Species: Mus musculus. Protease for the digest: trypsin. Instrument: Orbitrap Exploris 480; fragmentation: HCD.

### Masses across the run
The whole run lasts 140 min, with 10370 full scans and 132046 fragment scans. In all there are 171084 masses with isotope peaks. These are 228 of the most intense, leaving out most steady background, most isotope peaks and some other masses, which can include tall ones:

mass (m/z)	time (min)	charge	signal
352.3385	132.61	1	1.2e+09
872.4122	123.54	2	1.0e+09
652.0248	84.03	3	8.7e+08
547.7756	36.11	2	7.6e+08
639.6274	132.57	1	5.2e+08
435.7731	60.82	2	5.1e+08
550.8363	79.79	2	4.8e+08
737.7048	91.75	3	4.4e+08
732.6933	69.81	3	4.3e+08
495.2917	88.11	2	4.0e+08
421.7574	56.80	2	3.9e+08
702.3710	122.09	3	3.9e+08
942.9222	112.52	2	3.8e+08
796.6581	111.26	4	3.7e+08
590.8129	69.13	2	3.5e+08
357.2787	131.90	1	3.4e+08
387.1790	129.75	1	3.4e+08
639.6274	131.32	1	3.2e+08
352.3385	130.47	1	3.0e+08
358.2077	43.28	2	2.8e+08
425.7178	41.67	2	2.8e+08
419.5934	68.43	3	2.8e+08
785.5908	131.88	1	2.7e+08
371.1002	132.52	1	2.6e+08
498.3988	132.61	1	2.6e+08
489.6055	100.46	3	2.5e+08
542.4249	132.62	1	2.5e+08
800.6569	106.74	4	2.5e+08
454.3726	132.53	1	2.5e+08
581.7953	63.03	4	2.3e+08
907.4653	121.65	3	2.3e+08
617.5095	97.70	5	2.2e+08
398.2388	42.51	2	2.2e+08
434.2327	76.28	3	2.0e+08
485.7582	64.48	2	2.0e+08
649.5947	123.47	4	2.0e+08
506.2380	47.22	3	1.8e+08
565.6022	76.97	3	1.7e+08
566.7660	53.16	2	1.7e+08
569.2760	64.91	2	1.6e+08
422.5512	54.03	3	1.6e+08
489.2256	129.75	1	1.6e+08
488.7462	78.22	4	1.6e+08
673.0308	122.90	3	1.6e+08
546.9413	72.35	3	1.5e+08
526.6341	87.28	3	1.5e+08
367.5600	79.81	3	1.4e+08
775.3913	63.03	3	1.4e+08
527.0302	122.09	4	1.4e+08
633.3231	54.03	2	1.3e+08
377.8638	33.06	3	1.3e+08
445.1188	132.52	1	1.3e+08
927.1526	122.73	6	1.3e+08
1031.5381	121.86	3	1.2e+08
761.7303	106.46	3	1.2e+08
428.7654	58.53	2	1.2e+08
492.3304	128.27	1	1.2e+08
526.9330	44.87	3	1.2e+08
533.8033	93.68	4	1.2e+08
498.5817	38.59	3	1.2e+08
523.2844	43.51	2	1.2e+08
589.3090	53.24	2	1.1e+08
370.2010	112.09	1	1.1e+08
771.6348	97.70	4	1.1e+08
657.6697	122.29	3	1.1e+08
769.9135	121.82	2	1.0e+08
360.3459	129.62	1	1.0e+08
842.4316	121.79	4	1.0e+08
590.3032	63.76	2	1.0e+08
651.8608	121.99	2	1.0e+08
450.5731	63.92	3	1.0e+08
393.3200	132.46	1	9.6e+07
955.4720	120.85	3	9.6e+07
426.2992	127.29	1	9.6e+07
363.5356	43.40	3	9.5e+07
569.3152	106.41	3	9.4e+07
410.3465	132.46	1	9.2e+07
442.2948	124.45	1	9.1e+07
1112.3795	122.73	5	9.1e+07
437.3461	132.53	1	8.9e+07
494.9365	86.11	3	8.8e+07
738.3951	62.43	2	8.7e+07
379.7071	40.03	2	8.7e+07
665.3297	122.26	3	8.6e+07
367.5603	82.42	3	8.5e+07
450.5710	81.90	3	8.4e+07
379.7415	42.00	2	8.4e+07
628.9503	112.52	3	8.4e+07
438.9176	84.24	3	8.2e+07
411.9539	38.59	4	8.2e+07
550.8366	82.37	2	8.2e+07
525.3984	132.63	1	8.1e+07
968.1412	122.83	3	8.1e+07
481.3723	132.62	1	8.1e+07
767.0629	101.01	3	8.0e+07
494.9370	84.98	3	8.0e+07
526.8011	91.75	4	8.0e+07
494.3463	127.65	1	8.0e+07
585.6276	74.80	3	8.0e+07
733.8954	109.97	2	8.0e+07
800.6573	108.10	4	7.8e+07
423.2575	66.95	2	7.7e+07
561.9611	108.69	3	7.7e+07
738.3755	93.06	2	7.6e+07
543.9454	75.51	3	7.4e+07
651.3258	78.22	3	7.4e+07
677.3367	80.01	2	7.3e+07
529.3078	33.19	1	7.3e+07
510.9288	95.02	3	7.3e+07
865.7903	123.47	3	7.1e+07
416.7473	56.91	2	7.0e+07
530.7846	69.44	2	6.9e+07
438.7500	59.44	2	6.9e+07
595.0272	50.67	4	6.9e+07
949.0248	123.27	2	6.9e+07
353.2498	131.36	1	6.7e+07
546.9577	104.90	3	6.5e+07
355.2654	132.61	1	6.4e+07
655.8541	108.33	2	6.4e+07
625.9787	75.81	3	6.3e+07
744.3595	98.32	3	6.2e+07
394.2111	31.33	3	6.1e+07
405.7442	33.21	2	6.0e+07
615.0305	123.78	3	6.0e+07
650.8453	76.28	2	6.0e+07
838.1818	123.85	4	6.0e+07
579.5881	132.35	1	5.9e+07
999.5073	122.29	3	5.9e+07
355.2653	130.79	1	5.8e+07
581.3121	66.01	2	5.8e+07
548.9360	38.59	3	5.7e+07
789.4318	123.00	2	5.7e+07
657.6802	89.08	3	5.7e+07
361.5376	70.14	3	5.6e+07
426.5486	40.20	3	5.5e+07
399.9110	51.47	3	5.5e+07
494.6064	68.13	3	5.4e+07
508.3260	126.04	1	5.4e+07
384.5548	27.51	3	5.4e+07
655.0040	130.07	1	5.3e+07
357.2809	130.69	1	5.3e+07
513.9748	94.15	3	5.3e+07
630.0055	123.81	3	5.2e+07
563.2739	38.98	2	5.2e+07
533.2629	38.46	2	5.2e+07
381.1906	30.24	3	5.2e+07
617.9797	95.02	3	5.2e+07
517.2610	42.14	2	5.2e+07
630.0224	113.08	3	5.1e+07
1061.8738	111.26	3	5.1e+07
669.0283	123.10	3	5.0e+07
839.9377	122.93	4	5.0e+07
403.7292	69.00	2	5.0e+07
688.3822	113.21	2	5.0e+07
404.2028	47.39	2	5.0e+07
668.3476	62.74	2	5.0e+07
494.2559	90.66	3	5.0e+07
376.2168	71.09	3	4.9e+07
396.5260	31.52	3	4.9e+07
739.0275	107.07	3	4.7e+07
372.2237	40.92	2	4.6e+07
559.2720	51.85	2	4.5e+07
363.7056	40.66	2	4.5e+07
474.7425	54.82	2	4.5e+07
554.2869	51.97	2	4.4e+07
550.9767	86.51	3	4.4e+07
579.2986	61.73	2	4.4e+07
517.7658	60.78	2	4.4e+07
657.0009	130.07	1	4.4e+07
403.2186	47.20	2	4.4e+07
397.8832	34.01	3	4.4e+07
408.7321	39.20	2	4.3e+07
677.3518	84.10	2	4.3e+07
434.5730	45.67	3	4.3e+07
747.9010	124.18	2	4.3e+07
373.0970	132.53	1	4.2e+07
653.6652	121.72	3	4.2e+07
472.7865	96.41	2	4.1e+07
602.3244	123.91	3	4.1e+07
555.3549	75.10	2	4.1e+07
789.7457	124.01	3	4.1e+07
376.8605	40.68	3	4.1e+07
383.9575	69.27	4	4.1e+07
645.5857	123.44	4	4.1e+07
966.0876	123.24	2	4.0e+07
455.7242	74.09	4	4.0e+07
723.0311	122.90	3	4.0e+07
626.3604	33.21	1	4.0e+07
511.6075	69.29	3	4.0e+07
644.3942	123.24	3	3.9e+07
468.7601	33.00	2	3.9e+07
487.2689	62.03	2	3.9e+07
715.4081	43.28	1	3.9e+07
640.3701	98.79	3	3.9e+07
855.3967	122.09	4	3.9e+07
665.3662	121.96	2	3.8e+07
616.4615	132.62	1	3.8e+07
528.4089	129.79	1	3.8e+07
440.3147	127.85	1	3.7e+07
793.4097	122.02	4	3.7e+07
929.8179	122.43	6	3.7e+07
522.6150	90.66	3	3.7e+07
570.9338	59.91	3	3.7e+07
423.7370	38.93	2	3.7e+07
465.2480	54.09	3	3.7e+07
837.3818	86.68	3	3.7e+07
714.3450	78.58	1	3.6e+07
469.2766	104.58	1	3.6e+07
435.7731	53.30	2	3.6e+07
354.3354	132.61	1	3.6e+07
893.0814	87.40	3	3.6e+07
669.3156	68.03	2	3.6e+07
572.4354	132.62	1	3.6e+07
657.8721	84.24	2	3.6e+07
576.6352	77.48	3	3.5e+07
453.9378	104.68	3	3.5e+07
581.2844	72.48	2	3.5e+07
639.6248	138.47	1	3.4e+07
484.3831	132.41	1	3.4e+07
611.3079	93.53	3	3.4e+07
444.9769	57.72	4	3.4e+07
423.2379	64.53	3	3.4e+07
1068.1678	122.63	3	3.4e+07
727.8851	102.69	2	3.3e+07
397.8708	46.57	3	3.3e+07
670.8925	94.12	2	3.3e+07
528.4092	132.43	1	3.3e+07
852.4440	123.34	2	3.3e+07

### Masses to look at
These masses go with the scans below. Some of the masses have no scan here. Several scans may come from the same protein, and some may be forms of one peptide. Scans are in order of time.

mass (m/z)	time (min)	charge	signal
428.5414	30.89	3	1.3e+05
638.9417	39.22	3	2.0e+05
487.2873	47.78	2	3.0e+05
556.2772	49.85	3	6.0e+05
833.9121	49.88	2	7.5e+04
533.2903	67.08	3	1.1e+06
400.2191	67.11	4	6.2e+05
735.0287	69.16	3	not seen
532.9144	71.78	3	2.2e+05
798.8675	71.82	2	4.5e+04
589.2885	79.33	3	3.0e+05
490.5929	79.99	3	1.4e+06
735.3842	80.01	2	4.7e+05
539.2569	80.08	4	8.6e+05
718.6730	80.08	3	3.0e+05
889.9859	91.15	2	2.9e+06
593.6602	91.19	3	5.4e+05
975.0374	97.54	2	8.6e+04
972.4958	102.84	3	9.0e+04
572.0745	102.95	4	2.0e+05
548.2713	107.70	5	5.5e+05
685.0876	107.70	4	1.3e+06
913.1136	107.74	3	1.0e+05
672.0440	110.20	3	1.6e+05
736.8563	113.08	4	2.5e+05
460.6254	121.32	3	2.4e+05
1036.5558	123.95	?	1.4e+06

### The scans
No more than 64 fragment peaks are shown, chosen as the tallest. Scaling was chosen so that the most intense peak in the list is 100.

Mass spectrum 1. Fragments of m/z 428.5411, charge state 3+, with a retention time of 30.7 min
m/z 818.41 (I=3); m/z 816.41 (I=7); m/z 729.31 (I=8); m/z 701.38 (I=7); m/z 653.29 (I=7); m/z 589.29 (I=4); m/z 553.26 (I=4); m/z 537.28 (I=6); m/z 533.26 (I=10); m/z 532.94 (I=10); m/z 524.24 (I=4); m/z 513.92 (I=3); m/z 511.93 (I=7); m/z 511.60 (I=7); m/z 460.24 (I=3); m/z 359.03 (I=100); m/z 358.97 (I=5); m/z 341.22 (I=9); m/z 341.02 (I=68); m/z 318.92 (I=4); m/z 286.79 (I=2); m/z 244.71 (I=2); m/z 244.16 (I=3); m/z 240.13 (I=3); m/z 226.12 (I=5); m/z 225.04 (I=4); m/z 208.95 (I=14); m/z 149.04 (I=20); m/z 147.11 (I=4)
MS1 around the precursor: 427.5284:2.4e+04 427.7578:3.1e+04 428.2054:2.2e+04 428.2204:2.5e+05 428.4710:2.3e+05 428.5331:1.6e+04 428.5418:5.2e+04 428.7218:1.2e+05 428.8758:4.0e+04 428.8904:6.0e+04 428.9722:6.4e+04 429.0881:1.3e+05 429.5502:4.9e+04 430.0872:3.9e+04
Peptide: KGPSEDDVDPPK [0.65]; something unlisted [0.35]
Marked peaks:
ion	m/z
y1+	147.11
y2+	244.16
y3+	341.22
b7+	729.31

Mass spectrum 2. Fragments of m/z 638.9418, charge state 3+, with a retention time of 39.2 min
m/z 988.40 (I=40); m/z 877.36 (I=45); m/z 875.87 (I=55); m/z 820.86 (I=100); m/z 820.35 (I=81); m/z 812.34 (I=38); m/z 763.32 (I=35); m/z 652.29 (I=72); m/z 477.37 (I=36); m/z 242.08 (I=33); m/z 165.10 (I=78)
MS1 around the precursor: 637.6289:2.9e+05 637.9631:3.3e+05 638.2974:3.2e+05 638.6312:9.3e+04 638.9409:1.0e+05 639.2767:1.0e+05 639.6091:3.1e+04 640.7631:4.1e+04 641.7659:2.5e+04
Peptide: FQNDRTEDEQFNDEK [0.60]; something unlisted [0.40]
Marked peaks:
ion	m/z
y5+	652.29
y12++	763.32
b13++	820.35
b13++ isotope	820.86
b14-H2O++	875.87
b8-H2O+	988.40

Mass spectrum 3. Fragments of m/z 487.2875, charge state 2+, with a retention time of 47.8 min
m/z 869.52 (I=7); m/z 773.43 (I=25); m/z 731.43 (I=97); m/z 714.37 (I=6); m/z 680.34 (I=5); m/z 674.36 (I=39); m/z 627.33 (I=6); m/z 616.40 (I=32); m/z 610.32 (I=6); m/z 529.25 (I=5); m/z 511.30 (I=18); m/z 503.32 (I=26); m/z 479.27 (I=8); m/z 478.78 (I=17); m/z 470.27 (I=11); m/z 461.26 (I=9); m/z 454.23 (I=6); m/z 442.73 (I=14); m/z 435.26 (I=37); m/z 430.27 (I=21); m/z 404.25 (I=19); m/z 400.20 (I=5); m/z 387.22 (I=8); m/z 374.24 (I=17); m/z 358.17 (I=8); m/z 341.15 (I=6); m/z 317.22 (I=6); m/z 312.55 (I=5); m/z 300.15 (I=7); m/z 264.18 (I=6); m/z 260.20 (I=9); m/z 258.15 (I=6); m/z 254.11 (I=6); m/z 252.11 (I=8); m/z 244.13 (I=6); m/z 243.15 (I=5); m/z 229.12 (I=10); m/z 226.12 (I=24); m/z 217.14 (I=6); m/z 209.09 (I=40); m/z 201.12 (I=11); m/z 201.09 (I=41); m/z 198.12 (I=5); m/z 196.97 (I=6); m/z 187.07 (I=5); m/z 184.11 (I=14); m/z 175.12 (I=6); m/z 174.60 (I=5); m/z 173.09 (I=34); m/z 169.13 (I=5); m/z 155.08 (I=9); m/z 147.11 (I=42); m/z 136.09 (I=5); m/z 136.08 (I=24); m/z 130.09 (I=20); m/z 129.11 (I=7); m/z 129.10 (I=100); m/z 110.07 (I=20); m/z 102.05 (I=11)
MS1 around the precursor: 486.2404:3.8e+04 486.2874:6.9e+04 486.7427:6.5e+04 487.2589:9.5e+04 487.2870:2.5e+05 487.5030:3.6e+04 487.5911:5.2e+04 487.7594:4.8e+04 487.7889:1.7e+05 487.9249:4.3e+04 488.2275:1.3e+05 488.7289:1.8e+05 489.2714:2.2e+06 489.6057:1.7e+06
Peptide: NKDIVSGLK [0.99]
Marked peaks:
ion	m/z
y1-H2O+	129.10
y1-NH3+	130.09
y1+	147.11
b2-NH3+	226.12
b2+	243.15
int. VSG	244.13
int. SGL	258.15
y2+	260.20
y3+	317.22
b3-NH3+	341.15
b3+	358.17
y4-NH3+	387.22
y4+	404.25
y8++	430.27
b4-NH3+	454.23
precursor-NH3++	478.78
y5+	503.32
y6+	616.40
b7+	714.37
y7+	731.43

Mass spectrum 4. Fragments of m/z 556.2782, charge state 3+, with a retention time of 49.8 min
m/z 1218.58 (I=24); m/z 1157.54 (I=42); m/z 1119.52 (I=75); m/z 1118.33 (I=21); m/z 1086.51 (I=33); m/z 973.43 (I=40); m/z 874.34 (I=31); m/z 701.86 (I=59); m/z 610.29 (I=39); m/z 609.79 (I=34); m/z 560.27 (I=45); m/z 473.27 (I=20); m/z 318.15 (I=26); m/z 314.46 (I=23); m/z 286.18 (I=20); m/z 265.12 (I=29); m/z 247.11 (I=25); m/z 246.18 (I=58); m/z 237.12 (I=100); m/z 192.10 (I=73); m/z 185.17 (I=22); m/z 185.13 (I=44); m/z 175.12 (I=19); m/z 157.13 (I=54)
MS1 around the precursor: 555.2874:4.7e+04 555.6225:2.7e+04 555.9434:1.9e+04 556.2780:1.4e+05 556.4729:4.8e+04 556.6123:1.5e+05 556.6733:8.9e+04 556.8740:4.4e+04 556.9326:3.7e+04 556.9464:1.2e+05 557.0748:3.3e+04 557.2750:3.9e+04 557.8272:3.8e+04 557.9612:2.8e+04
Peptide: YTALVDQEEKEDVK [0.90]
Marked peaks:
ion	m/z
int. AL-CO	157.13
int. AL	185.13
a2+	237.12
y2+	246.18
b2-H2O+	247.11
b2+	265.12
int. TAL	286.18
b3-H2O+	318.15
y9++	560.27
y10++	609.79
y10++ isotope	610.29
y12++	701.86
y9+	1119.52
y10+	1218.58

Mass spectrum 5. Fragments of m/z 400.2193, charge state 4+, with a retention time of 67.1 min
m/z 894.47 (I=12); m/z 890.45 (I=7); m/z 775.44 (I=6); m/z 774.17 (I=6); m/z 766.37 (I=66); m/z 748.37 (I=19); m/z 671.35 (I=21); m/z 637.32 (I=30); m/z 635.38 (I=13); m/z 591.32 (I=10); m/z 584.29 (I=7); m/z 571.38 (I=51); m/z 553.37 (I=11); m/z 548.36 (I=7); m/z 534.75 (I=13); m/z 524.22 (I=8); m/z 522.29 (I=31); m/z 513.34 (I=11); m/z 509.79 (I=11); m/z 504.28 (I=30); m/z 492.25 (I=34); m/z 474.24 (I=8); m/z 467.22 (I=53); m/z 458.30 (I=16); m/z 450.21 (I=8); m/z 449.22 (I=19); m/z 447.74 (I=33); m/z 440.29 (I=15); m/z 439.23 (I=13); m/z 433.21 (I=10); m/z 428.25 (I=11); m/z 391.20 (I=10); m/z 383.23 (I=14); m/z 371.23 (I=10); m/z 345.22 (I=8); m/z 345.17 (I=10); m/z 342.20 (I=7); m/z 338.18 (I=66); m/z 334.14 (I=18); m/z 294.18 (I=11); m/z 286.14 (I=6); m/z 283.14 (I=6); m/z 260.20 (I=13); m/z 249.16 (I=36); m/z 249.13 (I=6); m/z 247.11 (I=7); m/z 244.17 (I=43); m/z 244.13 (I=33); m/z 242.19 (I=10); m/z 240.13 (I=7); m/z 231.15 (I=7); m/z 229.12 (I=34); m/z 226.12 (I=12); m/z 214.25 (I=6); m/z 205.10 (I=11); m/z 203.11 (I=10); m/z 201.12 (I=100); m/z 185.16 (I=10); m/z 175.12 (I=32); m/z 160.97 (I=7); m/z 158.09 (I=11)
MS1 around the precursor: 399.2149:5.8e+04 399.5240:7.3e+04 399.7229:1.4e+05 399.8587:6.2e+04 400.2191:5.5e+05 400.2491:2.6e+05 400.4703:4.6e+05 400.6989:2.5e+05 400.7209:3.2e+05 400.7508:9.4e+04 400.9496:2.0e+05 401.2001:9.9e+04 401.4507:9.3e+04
Peptide: KDTFVLKEGIEYR [0.99]
Marked peaks:
ion	m/z
y1-NH3+	158.09
y1+	175.12
b2-H2O+	226.12
int. LK	242.19
b2+	244.13
y2+	338.18
b3+	345.17
int. LKE	371.23
y7-NH3++	439.23
y7++	447.74
y3-H2O+	449.22
y3-NH3+	450.21
y3+	467.22
b4-H2O+	474.24
b4+	492.25
y8++	504.28
b9++	509.79
b5+	591.32
y5+	637.32
y6-H2O+	748.37
y6+	766.37
y7+	894.47

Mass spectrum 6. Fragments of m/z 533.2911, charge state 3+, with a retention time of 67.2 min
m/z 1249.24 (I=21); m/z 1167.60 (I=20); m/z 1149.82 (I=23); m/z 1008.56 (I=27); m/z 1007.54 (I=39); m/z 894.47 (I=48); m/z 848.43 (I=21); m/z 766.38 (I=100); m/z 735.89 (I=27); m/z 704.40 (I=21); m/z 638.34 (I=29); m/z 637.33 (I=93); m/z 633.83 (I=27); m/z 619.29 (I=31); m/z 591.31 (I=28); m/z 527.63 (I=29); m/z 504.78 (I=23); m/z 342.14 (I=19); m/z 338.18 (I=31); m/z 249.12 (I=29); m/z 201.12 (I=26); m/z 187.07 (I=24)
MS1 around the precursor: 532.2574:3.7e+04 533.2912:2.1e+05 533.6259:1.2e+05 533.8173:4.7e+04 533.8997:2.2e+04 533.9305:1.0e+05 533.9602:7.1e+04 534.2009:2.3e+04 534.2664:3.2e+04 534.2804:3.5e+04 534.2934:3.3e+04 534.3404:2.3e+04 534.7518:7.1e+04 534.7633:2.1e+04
Same neutral mass as scan 5, in a different charge state and at about the same time. Shared peaks include scan 5's b5+, y2+, y5+, y6+ and y7+.
Peptide: KDTFVLKEGIEYR [0.90]
Marked peaks:
ion	m/z
int. EG	187.07
int. TF	249.12
y2+	338.18
precursor-NH3+++	527.63
b5+	591.31
y5+	637.33
b6+	704.40
y6+	766.38
y7+	894.47
y8+	1007.54

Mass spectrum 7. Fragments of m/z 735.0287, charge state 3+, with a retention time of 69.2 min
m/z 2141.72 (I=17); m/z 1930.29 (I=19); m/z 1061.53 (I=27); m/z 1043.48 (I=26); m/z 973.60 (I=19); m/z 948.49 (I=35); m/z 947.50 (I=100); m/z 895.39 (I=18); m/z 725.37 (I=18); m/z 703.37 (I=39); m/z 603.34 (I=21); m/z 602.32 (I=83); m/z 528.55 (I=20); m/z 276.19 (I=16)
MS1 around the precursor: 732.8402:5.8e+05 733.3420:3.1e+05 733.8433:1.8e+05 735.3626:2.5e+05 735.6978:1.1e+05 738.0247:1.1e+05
Peptide: NAGDKEISGGNVNPFTPGVSSR [0.60]; something unlisted [0.40]
Marked peaks:
ion	m/z
y6+	602.32
y7+	703.37
y9+	947.50
b11+	1043.48
y10+	1061.53

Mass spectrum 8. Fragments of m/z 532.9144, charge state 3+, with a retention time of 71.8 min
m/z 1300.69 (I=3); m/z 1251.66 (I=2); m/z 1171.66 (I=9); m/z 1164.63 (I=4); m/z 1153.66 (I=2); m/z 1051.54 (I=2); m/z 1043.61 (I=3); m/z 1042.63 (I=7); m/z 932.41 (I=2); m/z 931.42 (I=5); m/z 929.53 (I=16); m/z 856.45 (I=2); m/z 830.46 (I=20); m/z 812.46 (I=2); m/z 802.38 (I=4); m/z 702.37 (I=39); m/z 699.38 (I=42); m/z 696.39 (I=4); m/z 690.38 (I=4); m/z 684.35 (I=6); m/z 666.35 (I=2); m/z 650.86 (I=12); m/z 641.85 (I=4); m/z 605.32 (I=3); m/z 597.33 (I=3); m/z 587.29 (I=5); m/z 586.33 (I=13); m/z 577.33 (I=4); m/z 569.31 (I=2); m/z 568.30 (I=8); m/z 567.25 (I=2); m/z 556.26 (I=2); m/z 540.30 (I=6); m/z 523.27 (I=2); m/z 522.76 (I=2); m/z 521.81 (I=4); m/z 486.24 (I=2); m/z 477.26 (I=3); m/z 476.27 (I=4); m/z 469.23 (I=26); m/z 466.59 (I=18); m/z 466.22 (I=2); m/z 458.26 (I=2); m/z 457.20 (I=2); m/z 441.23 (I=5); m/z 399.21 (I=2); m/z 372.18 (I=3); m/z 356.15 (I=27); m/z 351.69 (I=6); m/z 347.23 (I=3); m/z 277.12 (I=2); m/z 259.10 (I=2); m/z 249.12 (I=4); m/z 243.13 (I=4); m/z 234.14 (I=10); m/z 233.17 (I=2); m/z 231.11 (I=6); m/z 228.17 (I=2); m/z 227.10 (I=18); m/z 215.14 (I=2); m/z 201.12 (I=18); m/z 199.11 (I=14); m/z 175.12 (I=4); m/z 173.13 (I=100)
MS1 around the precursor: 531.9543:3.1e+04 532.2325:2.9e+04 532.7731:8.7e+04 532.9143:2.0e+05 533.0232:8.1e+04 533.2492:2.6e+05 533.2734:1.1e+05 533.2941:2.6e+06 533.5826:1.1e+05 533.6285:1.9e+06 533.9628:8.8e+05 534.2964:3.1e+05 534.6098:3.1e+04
Peptide: EFEFIESQTSSHR [0.90]
Marked peaks:
ion	m/z
y1+	175.12
a2+	249.12
b2+	277.12
y3+	399.21
y8-H2O++	457.20
y8++	466.22
y4+	486.24
y9++	522.76
y5+	587.29
y7+	802.38
y8+	931.42

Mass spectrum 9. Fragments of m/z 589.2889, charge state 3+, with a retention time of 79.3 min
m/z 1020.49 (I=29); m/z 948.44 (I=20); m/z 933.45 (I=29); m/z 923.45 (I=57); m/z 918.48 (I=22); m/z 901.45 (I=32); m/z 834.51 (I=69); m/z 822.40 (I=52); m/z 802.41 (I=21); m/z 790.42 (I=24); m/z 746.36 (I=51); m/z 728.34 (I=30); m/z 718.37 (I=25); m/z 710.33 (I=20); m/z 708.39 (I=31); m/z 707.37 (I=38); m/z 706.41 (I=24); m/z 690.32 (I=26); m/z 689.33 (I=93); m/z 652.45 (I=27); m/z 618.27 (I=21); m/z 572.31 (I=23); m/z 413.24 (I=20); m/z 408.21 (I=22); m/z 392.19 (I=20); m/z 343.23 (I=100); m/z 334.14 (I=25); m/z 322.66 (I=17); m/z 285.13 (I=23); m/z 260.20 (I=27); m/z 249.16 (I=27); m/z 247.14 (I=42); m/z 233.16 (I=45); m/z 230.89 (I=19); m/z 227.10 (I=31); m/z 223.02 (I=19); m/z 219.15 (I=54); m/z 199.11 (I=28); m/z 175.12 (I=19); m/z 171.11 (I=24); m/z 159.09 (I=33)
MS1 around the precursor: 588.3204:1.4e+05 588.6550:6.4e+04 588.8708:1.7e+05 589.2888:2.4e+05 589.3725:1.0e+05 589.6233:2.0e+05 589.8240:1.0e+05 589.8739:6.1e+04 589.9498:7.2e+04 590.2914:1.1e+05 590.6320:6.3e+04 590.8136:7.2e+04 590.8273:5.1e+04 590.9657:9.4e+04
Peptide: KHFEGFPTDGNFELK [0.90]
Marked peaks:
ion	m/z
y2+	260.20
int. FEG	334.14
b3+	413.24
y6+	707.37
a6+	718.37
b6-H2O+	728.34
b6+	746.36
y7+	822.40
y8+	923.45
y9+	1020.49

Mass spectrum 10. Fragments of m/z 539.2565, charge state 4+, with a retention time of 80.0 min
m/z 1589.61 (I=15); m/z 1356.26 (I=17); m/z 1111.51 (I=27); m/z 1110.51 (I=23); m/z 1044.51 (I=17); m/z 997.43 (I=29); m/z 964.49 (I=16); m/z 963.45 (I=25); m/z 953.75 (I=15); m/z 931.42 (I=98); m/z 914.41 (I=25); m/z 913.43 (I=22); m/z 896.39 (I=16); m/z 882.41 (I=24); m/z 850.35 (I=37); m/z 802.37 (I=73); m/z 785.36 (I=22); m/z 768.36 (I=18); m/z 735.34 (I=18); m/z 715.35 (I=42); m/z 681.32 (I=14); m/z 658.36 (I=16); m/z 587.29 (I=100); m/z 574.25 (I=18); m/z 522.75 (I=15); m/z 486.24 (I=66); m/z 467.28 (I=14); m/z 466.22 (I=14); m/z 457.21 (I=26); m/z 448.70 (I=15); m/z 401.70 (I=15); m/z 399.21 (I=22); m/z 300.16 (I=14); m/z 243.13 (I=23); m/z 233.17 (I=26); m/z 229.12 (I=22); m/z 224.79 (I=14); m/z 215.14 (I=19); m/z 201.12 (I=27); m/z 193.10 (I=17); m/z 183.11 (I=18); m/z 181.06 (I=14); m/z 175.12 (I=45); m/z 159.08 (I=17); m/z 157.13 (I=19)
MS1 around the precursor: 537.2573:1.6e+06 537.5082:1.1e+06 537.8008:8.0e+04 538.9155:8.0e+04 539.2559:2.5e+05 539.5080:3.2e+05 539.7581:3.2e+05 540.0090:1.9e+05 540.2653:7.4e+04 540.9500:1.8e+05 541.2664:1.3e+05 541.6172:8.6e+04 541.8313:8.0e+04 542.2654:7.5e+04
Compared with scan 8, this peptide measures about 557.28 Da heavier. The peaks in common include scan 8's y1+, y3+, y4+, y5+, y7+, y8+, y8++ and y9++.
Peptide: IDNSKEFEFIESQTSSHR [0.99]
Marked peaks:
ion	m/z
y1+	175.12
a2+	201.12
int. IE-CO	215.14
b2+	229.12
int. IE	243.13
y3+	399.21
y7++	401.70
y8-H2O++	457.21
y8++	466.22
y4+	486.24
y9++	522.75
y5+	587.29
y6+	715.35
y7-NH3+	785.36
y7+	802.37
y8-H2O+	913.43
y8-NH3+	914.41
y8+	931.42
b8+	963.45
y9+	1044.51
b9+	1110.51
b9+ isotope	1111.51

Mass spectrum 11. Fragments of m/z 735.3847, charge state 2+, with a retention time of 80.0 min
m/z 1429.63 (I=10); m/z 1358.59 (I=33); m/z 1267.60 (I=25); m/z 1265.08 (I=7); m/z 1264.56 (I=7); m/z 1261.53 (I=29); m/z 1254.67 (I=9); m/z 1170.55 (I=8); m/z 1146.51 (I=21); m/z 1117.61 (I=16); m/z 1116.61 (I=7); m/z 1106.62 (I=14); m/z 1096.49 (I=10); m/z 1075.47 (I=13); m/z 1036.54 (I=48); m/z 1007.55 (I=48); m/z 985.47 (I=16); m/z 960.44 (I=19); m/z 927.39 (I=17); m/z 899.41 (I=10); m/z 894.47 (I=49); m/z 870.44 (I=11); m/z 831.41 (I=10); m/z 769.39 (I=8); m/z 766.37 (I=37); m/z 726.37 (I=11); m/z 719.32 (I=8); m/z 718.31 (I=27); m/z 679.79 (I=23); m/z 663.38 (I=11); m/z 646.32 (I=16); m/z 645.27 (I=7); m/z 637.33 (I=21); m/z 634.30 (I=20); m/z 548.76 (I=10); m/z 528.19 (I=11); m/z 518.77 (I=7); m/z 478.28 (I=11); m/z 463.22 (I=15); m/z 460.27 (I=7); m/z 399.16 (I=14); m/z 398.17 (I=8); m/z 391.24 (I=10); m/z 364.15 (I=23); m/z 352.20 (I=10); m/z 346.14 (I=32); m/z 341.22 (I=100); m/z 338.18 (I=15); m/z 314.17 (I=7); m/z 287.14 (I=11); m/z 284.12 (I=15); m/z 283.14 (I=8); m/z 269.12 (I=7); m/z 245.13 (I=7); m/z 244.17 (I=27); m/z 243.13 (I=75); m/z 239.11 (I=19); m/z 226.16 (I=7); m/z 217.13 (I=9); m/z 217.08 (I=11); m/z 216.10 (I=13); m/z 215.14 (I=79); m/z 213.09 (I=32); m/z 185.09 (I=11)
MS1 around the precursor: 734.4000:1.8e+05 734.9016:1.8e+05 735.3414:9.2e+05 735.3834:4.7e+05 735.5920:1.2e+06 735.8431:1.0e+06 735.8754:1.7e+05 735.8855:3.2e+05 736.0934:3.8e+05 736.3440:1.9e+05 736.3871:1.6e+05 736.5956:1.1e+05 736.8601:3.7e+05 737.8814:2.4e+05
Compared with scan 5, this peptide measures about 128.09 Da lighter. Shared peaks include that scan's y2+, y5+, y6+ and y7+. Shifted by that mass: scan 5's b3+ to 217.08 (b2+ here), b4+ to 364.15 (b3+ here), b5+ to 463.22 (b4+ here).
Peptide: DTFVLKEGIEYR [0.99]
Marked peaks:
ion	m/z
b2+	217.08
y2+	338.18
b3-H2O+	346.14
b3+	364.15
b4+	463.22
y5+	637.33
precursor-H2O++	726.37
y6+	766.37
y7+	894.47
y8+	1007.55
y9+	1106.62
Apparently also in the isolation window: LEAPDADELPRSDFDPGQDTYQHPPK, charge 4, m/z 735.34; its peaks: b2+ 243.13, y2+ 244.17, b3+ 314.17, y3+ 341.22, y4+ 478.28, y7+ 870.44, y8+ 985.47, y10+ 1170.55, y11+ 1267.60

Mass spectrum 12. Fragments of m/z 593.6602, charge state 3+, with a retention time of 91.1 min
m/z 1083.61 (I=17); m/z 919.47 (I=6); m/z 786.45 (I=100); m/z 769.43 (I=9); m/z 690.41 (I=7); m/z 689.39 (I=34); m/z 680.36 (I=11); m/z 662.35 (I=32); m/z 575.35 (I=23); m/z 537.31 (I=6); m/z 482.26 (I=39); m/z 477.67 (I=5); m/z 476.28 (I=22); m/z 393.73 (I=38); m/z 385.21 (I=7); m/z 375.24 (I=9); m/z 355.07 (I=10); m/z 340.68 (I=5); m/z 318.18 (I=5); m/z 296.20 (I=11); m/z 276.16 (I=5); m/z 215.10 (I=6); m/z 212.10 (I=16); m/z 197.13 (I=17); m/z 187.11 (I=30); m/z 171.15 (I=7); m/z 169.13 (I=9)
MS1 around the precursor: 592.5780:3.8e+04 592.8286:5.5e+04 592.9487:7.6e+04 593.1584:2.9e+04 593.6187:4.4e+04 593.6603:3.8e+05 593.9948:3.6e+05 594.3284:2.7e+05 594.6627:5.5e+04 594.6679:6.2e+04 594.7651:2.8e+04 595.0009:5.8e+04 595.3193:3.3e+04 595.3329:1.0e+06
Peptide: DVPVVADPTVPNVTVTR [0.99]
Marked peaks:
ion	m/z
int. VP-CO	169.13
a2+	187.11
int. VP	197.13
int. PN	212.10
b2+	215.10
y2+	276.16
int. VPV	296.20
y3+	375.24
y7-NH3++	385.21
y7++	393.73
y4+	476.28
int. PVVAD	482.26
y5+	575.35
y6+	689.39
y7+	786.45
y10+	1083.61

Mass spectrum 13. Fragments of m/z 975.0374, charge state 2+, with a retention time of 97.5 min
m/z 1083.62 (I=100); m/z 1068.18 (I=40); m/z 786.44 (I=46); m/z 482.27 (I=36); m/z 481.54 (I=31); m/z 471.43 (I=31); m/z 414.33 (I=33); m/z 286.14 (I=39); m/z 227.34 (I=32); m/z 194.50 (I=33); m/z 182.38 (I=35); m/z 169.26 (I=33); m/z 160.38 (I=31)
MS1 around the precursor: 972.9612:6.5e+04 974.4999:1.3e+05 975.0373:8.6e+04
Peptide: LGDVPVVADPTVPNVTVTR [0.60]; something unlisted [0.40]
Marked peaks:
ion	m/z
b3+	286.14
b5+	482.27
y7+	786.44
y10+	1083.62

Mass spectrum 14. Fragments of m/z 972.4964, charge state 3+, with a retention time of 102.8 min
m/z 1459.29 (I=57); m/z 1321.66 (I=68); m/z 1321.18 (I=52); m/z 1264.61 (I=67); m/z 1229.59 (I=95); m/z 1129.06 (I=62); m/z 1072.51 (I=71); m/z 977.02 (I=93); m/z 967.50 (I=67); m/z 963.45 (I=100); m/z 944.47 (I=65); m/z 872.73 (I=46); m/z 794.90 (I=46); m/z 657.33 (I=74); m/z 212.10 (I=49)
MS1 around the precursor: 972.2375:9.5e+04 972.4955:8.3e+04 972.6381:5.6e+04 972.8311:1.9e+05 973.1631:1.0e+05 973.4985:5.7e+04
Peptide: LAYGTGREDIRPEEIADQELAEAIQK [0.60]; something unlisted [0.40]
Marked peaks:
ion	m/z
b9+	963.45
y17++	977.02
b19++	1072.51
b20++	1129.06
b23++	1264.61
b24++	1321.18

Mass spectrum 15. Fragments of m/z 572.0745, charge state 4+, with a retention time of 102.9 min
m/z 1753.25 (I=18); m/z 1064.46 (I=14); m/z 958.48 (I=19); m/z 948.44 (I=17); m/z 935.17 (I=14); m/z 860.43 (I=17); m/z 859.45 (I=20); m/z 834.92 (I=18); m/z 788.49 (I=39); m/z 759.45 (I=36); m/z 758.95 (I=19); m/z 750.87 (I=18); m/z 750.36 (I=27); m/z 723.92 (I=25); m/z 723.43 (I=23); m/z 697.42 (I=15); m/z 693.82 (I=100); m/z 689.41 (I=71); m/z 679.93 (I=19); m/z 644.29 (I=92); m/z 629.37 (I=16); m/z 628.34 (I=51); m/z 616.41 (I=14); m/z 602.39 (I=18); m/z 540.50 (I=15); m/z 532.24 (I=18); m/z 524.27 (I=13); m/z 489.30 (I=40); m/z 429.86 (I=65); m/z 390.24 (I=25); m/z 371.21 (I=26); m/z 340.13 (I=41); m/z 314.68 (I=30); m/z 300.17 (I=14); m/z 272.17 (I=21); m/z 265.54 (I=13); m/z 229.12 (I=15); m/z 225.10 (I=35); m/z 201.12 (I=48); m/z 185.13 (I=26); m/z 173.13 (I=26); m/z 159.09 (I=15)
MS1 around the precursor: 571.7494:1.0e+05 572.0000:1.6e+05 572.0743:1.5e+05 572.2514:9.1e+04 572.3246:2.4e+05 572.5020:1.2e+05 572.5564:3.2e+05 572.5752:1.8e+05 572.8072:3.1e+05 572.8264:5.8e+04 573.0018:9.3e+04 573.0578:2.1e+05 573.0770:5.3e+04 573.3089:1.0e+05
Peptide: IWAPTAEASTELTGLKEVIKK [0.90]
Marked peaks:
ion	m/z
Imm-W	159.09
a2+	272.17
b2+	300.17
b3+	371.21
y5+	616.41
y12++	679.93
y13++	723.43
y13++ isotope	723.92
y14++	758.95

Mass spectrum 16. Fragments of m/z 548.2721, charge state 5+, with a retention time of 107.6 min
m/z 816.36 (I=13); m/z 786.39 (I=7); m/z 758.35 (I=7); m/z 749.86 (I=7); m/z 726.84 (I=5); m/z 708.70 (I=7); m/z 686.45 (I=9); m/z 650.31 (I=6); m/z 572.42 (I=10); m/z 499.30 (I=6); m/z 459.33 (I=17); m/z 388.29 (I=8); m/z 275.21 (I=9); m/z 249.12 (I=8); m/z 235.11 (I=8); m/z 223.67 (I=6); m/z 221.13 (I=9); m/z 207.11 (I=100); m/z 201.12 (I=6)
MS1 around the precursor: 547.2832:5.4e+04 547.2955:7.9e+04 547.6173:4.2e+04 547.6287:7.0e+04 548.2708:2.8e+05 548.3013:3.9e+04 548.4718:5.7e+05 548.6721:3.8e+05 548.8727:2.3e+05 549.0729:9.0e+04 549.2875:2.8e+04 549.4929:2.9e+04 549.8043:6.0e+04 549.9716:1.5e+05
Peptide: SFFTDDDKQDHLTWEWNLAIKK [0.90]
Marked peaks:
ion	m/z
a2+	207.11
int. FT-CO	221.13
b2+	235.11
int. FT	249.12
y2+	275.21
y3+	388.29
y4+	459.33
y5+	572.42
y6+	686.45

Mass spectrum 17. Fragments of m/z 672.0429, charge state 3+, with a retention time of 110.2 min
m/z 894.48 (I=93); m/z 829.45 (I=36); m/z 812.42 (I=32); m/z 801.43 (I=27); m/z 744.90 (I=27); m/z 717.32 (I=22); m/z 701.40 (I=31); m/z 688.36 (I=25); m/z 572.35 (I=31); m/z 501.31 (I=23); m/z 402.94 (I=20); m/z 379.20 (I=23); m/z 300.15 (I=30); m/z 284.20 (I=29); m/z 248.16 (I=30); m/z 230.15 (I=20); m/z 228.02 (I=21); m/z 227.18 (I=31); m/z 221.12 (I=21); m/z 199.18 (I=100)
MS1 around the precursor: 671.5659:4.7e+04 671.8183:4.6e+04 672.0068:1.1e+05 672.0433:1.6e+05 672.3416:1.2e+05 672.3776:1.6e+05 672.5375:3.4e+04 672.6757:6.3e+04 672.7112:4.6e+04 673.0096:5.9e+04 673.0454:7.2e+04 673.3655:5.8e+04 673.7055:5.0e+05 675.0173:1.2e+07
Peptide: LLGELLLDRHNFTIMTK [0.75]; LLGELILDRHNFTIMTK [0.10]
Marked peaks under the best match:
ion	m/z
a2+	199.18
b2+	227.18
y2-H2O+	230.15
y2+	248.16
b3+	284.20
int. LGE	300.15
y3+	379.20
y11++	688.36
y12++	744.90
y15++	894.48

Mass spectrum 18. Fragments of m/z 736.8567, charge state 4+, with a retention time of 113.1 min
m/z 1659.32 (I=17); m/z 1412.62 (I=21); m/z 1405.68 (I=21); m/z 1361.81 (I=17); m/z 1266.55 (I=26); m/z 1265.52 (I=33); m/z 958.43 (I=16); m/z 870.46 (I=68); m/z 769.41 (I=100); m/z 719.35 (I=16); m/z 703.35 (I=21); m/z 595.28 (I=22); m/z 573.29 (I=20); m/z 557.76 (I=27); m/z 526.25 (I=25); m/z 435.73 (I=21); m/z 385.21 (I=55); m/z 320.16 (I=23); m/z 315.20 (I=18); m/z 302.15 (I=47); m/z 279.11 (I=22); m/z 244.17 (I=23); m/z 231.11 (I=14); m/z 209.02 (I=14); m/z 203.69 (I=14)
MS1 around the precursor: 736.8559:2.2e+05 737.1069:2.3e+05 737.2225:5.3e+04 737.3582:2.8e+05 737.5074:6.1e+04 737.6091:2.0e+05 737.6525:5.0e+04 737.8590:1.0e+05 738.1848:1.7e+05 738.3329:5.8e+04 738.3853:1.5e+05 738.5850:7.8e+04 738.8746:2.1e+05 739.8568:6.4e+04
Peptide: ATFMVGSYGPRPEEYEFLTPVEEAPK [0.60]; something unlisted [0.40]
Marked peaks:
ion	m/z
y2+	244.17
int. FM	279.11
b3-H2O+	302.15
y3+	315.20
b3+	320.16
y7++	385.21
y8++	435.73
int. PVEEA	526.25
y5+	573.29
y12-NH3++	703.35
y7+	769.41
y8+	870.46
y12-NH3+	1405.68

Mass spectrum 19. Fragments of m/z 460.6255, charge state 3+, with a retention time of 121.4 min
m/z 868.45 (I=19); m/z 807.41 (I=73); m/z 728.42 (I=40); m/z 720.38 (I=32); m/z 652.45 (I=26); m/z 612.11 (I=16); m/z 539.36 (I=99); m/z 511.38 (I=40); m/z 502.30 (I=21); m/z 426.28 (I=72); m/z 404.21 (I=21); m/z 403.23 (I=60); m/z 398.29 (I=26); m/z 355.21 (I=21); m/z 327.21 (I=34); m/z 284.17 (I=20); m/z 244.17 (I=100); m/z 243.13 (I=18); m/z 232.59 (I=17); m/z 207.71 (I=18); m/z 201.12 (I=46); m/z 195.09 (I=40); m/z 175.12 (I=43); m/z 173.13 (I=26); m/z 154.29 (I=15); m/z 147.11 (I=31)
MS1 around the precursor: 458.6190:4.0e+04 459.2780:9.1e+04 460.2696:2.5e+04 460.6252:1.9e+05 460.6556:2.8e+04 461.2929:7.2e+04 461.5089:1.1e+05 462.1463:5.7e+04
Peptide: RGIVLLEELLPK [0.99]
Marked peaks:
ion	m/z
y1+	147.11
int. LE	243.13
y2+	244.17
b3+	327.21
a4+	398.29
b4+	426.28
a5+	511.38
b5+	539.36
b6+	652.45
y6+	728.42

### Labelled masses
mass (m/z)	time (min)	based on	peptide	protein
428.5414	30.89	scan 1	KGPSEDDVDPPK (uncertain)	Ddx21, if the peptide is right
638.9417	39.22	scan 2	FQNDRTEDEQFNDEK (uncertain)	Cab39, if the peptide is right
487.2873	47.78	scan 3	NKDIVSGLK	Arhgdib
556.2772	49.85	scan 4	YTALVDQEEKEDVK	Atp5pd
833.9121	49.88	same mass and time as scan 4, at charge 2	YTALVDQEEKEDVK	Atp5pd
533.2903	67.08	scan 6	KDTFVLKEGIEYR	Arhgdib
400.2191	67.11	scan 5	KDTFVLKEGIEYR	Arhgdib
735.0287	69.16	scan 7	NAGDKEISGGNVNPFTPGVSSR (uncertain)	Heatr5b, if the peptide is right
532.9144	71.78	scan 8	EFEFIESQTSSHR	Clec7a
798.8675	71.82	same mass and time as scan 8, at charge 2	EFEFIESQTSSHR	Clec7a
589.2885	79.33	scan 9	KHFEGFPTDGNFELK	Ptgr1
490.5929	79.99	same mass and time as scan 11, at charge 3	DTFVLKEGIEYR	Arhgdib
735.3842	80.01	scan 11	DTFVLKEGIEYR	Arhgdib
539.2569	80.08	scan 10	IDNSKEFEFIESQTSSHR	Clec7a
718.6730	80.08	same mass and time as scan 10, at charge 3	IDNSKEFEFIESQTSSHR	Clec7a
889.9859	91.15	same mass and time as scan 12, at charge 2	DVPVVADPTVPNVTVTR	Arhgdib
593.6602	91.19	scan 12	DVPVVADPTVPNVTVTR	Arhgdib
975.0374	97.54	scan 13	LGDVPVVADPTVPNVTVTR (uncertain)	Arhgdib, if the peptide is right
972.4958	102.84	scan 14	LAYGTGREDIRPEEIADQELAEAIQK (uncertain)	Ddi2, if the peptide is right
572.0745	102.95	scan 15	IWAPTAEASTELTGLKEVIKK	Dcaf8
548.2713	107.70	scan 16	SFFTDDDKQDHLTWEWNLAIKK	Arhgdib
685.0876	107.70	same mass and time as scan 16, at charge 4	SFFTDDDKQDHLTWEWNLAIKK	Arhgdib
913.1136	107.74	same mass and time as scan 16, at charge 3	SFFTDDDKQDHLTWEWNLAIKK	Arhgdib
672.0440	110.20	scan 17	LLGELLLDRHNFTIMTK (I or L uncertain)	Cab39 (or a close relative)
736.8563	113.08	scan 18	ATFMVGSYGPRPEEYEFLTPVEEAPK (uncertain)	Arhgdib, if the peptide is right
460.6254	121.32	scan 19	RGIVLLEELLPK	Fis1
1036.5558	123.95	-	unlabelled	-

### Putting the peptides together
- Scans 3, 5, 6, 11, 12 and 16: 5 peptides of Rho GDP-dissociation inhibitor 2 (Arhgdib, Q61599). These scans cover residues 54-70, 95-107, 115-123 and 175-196 of its 200 residues. Scans 13 and 18 may belong here too.
- Scans 8 and 10: 2 peptides of C-type lectin domain family 7 member A (Clec7a, Q6QLQ4). These scans cover residues 157-174 of its 244 residues.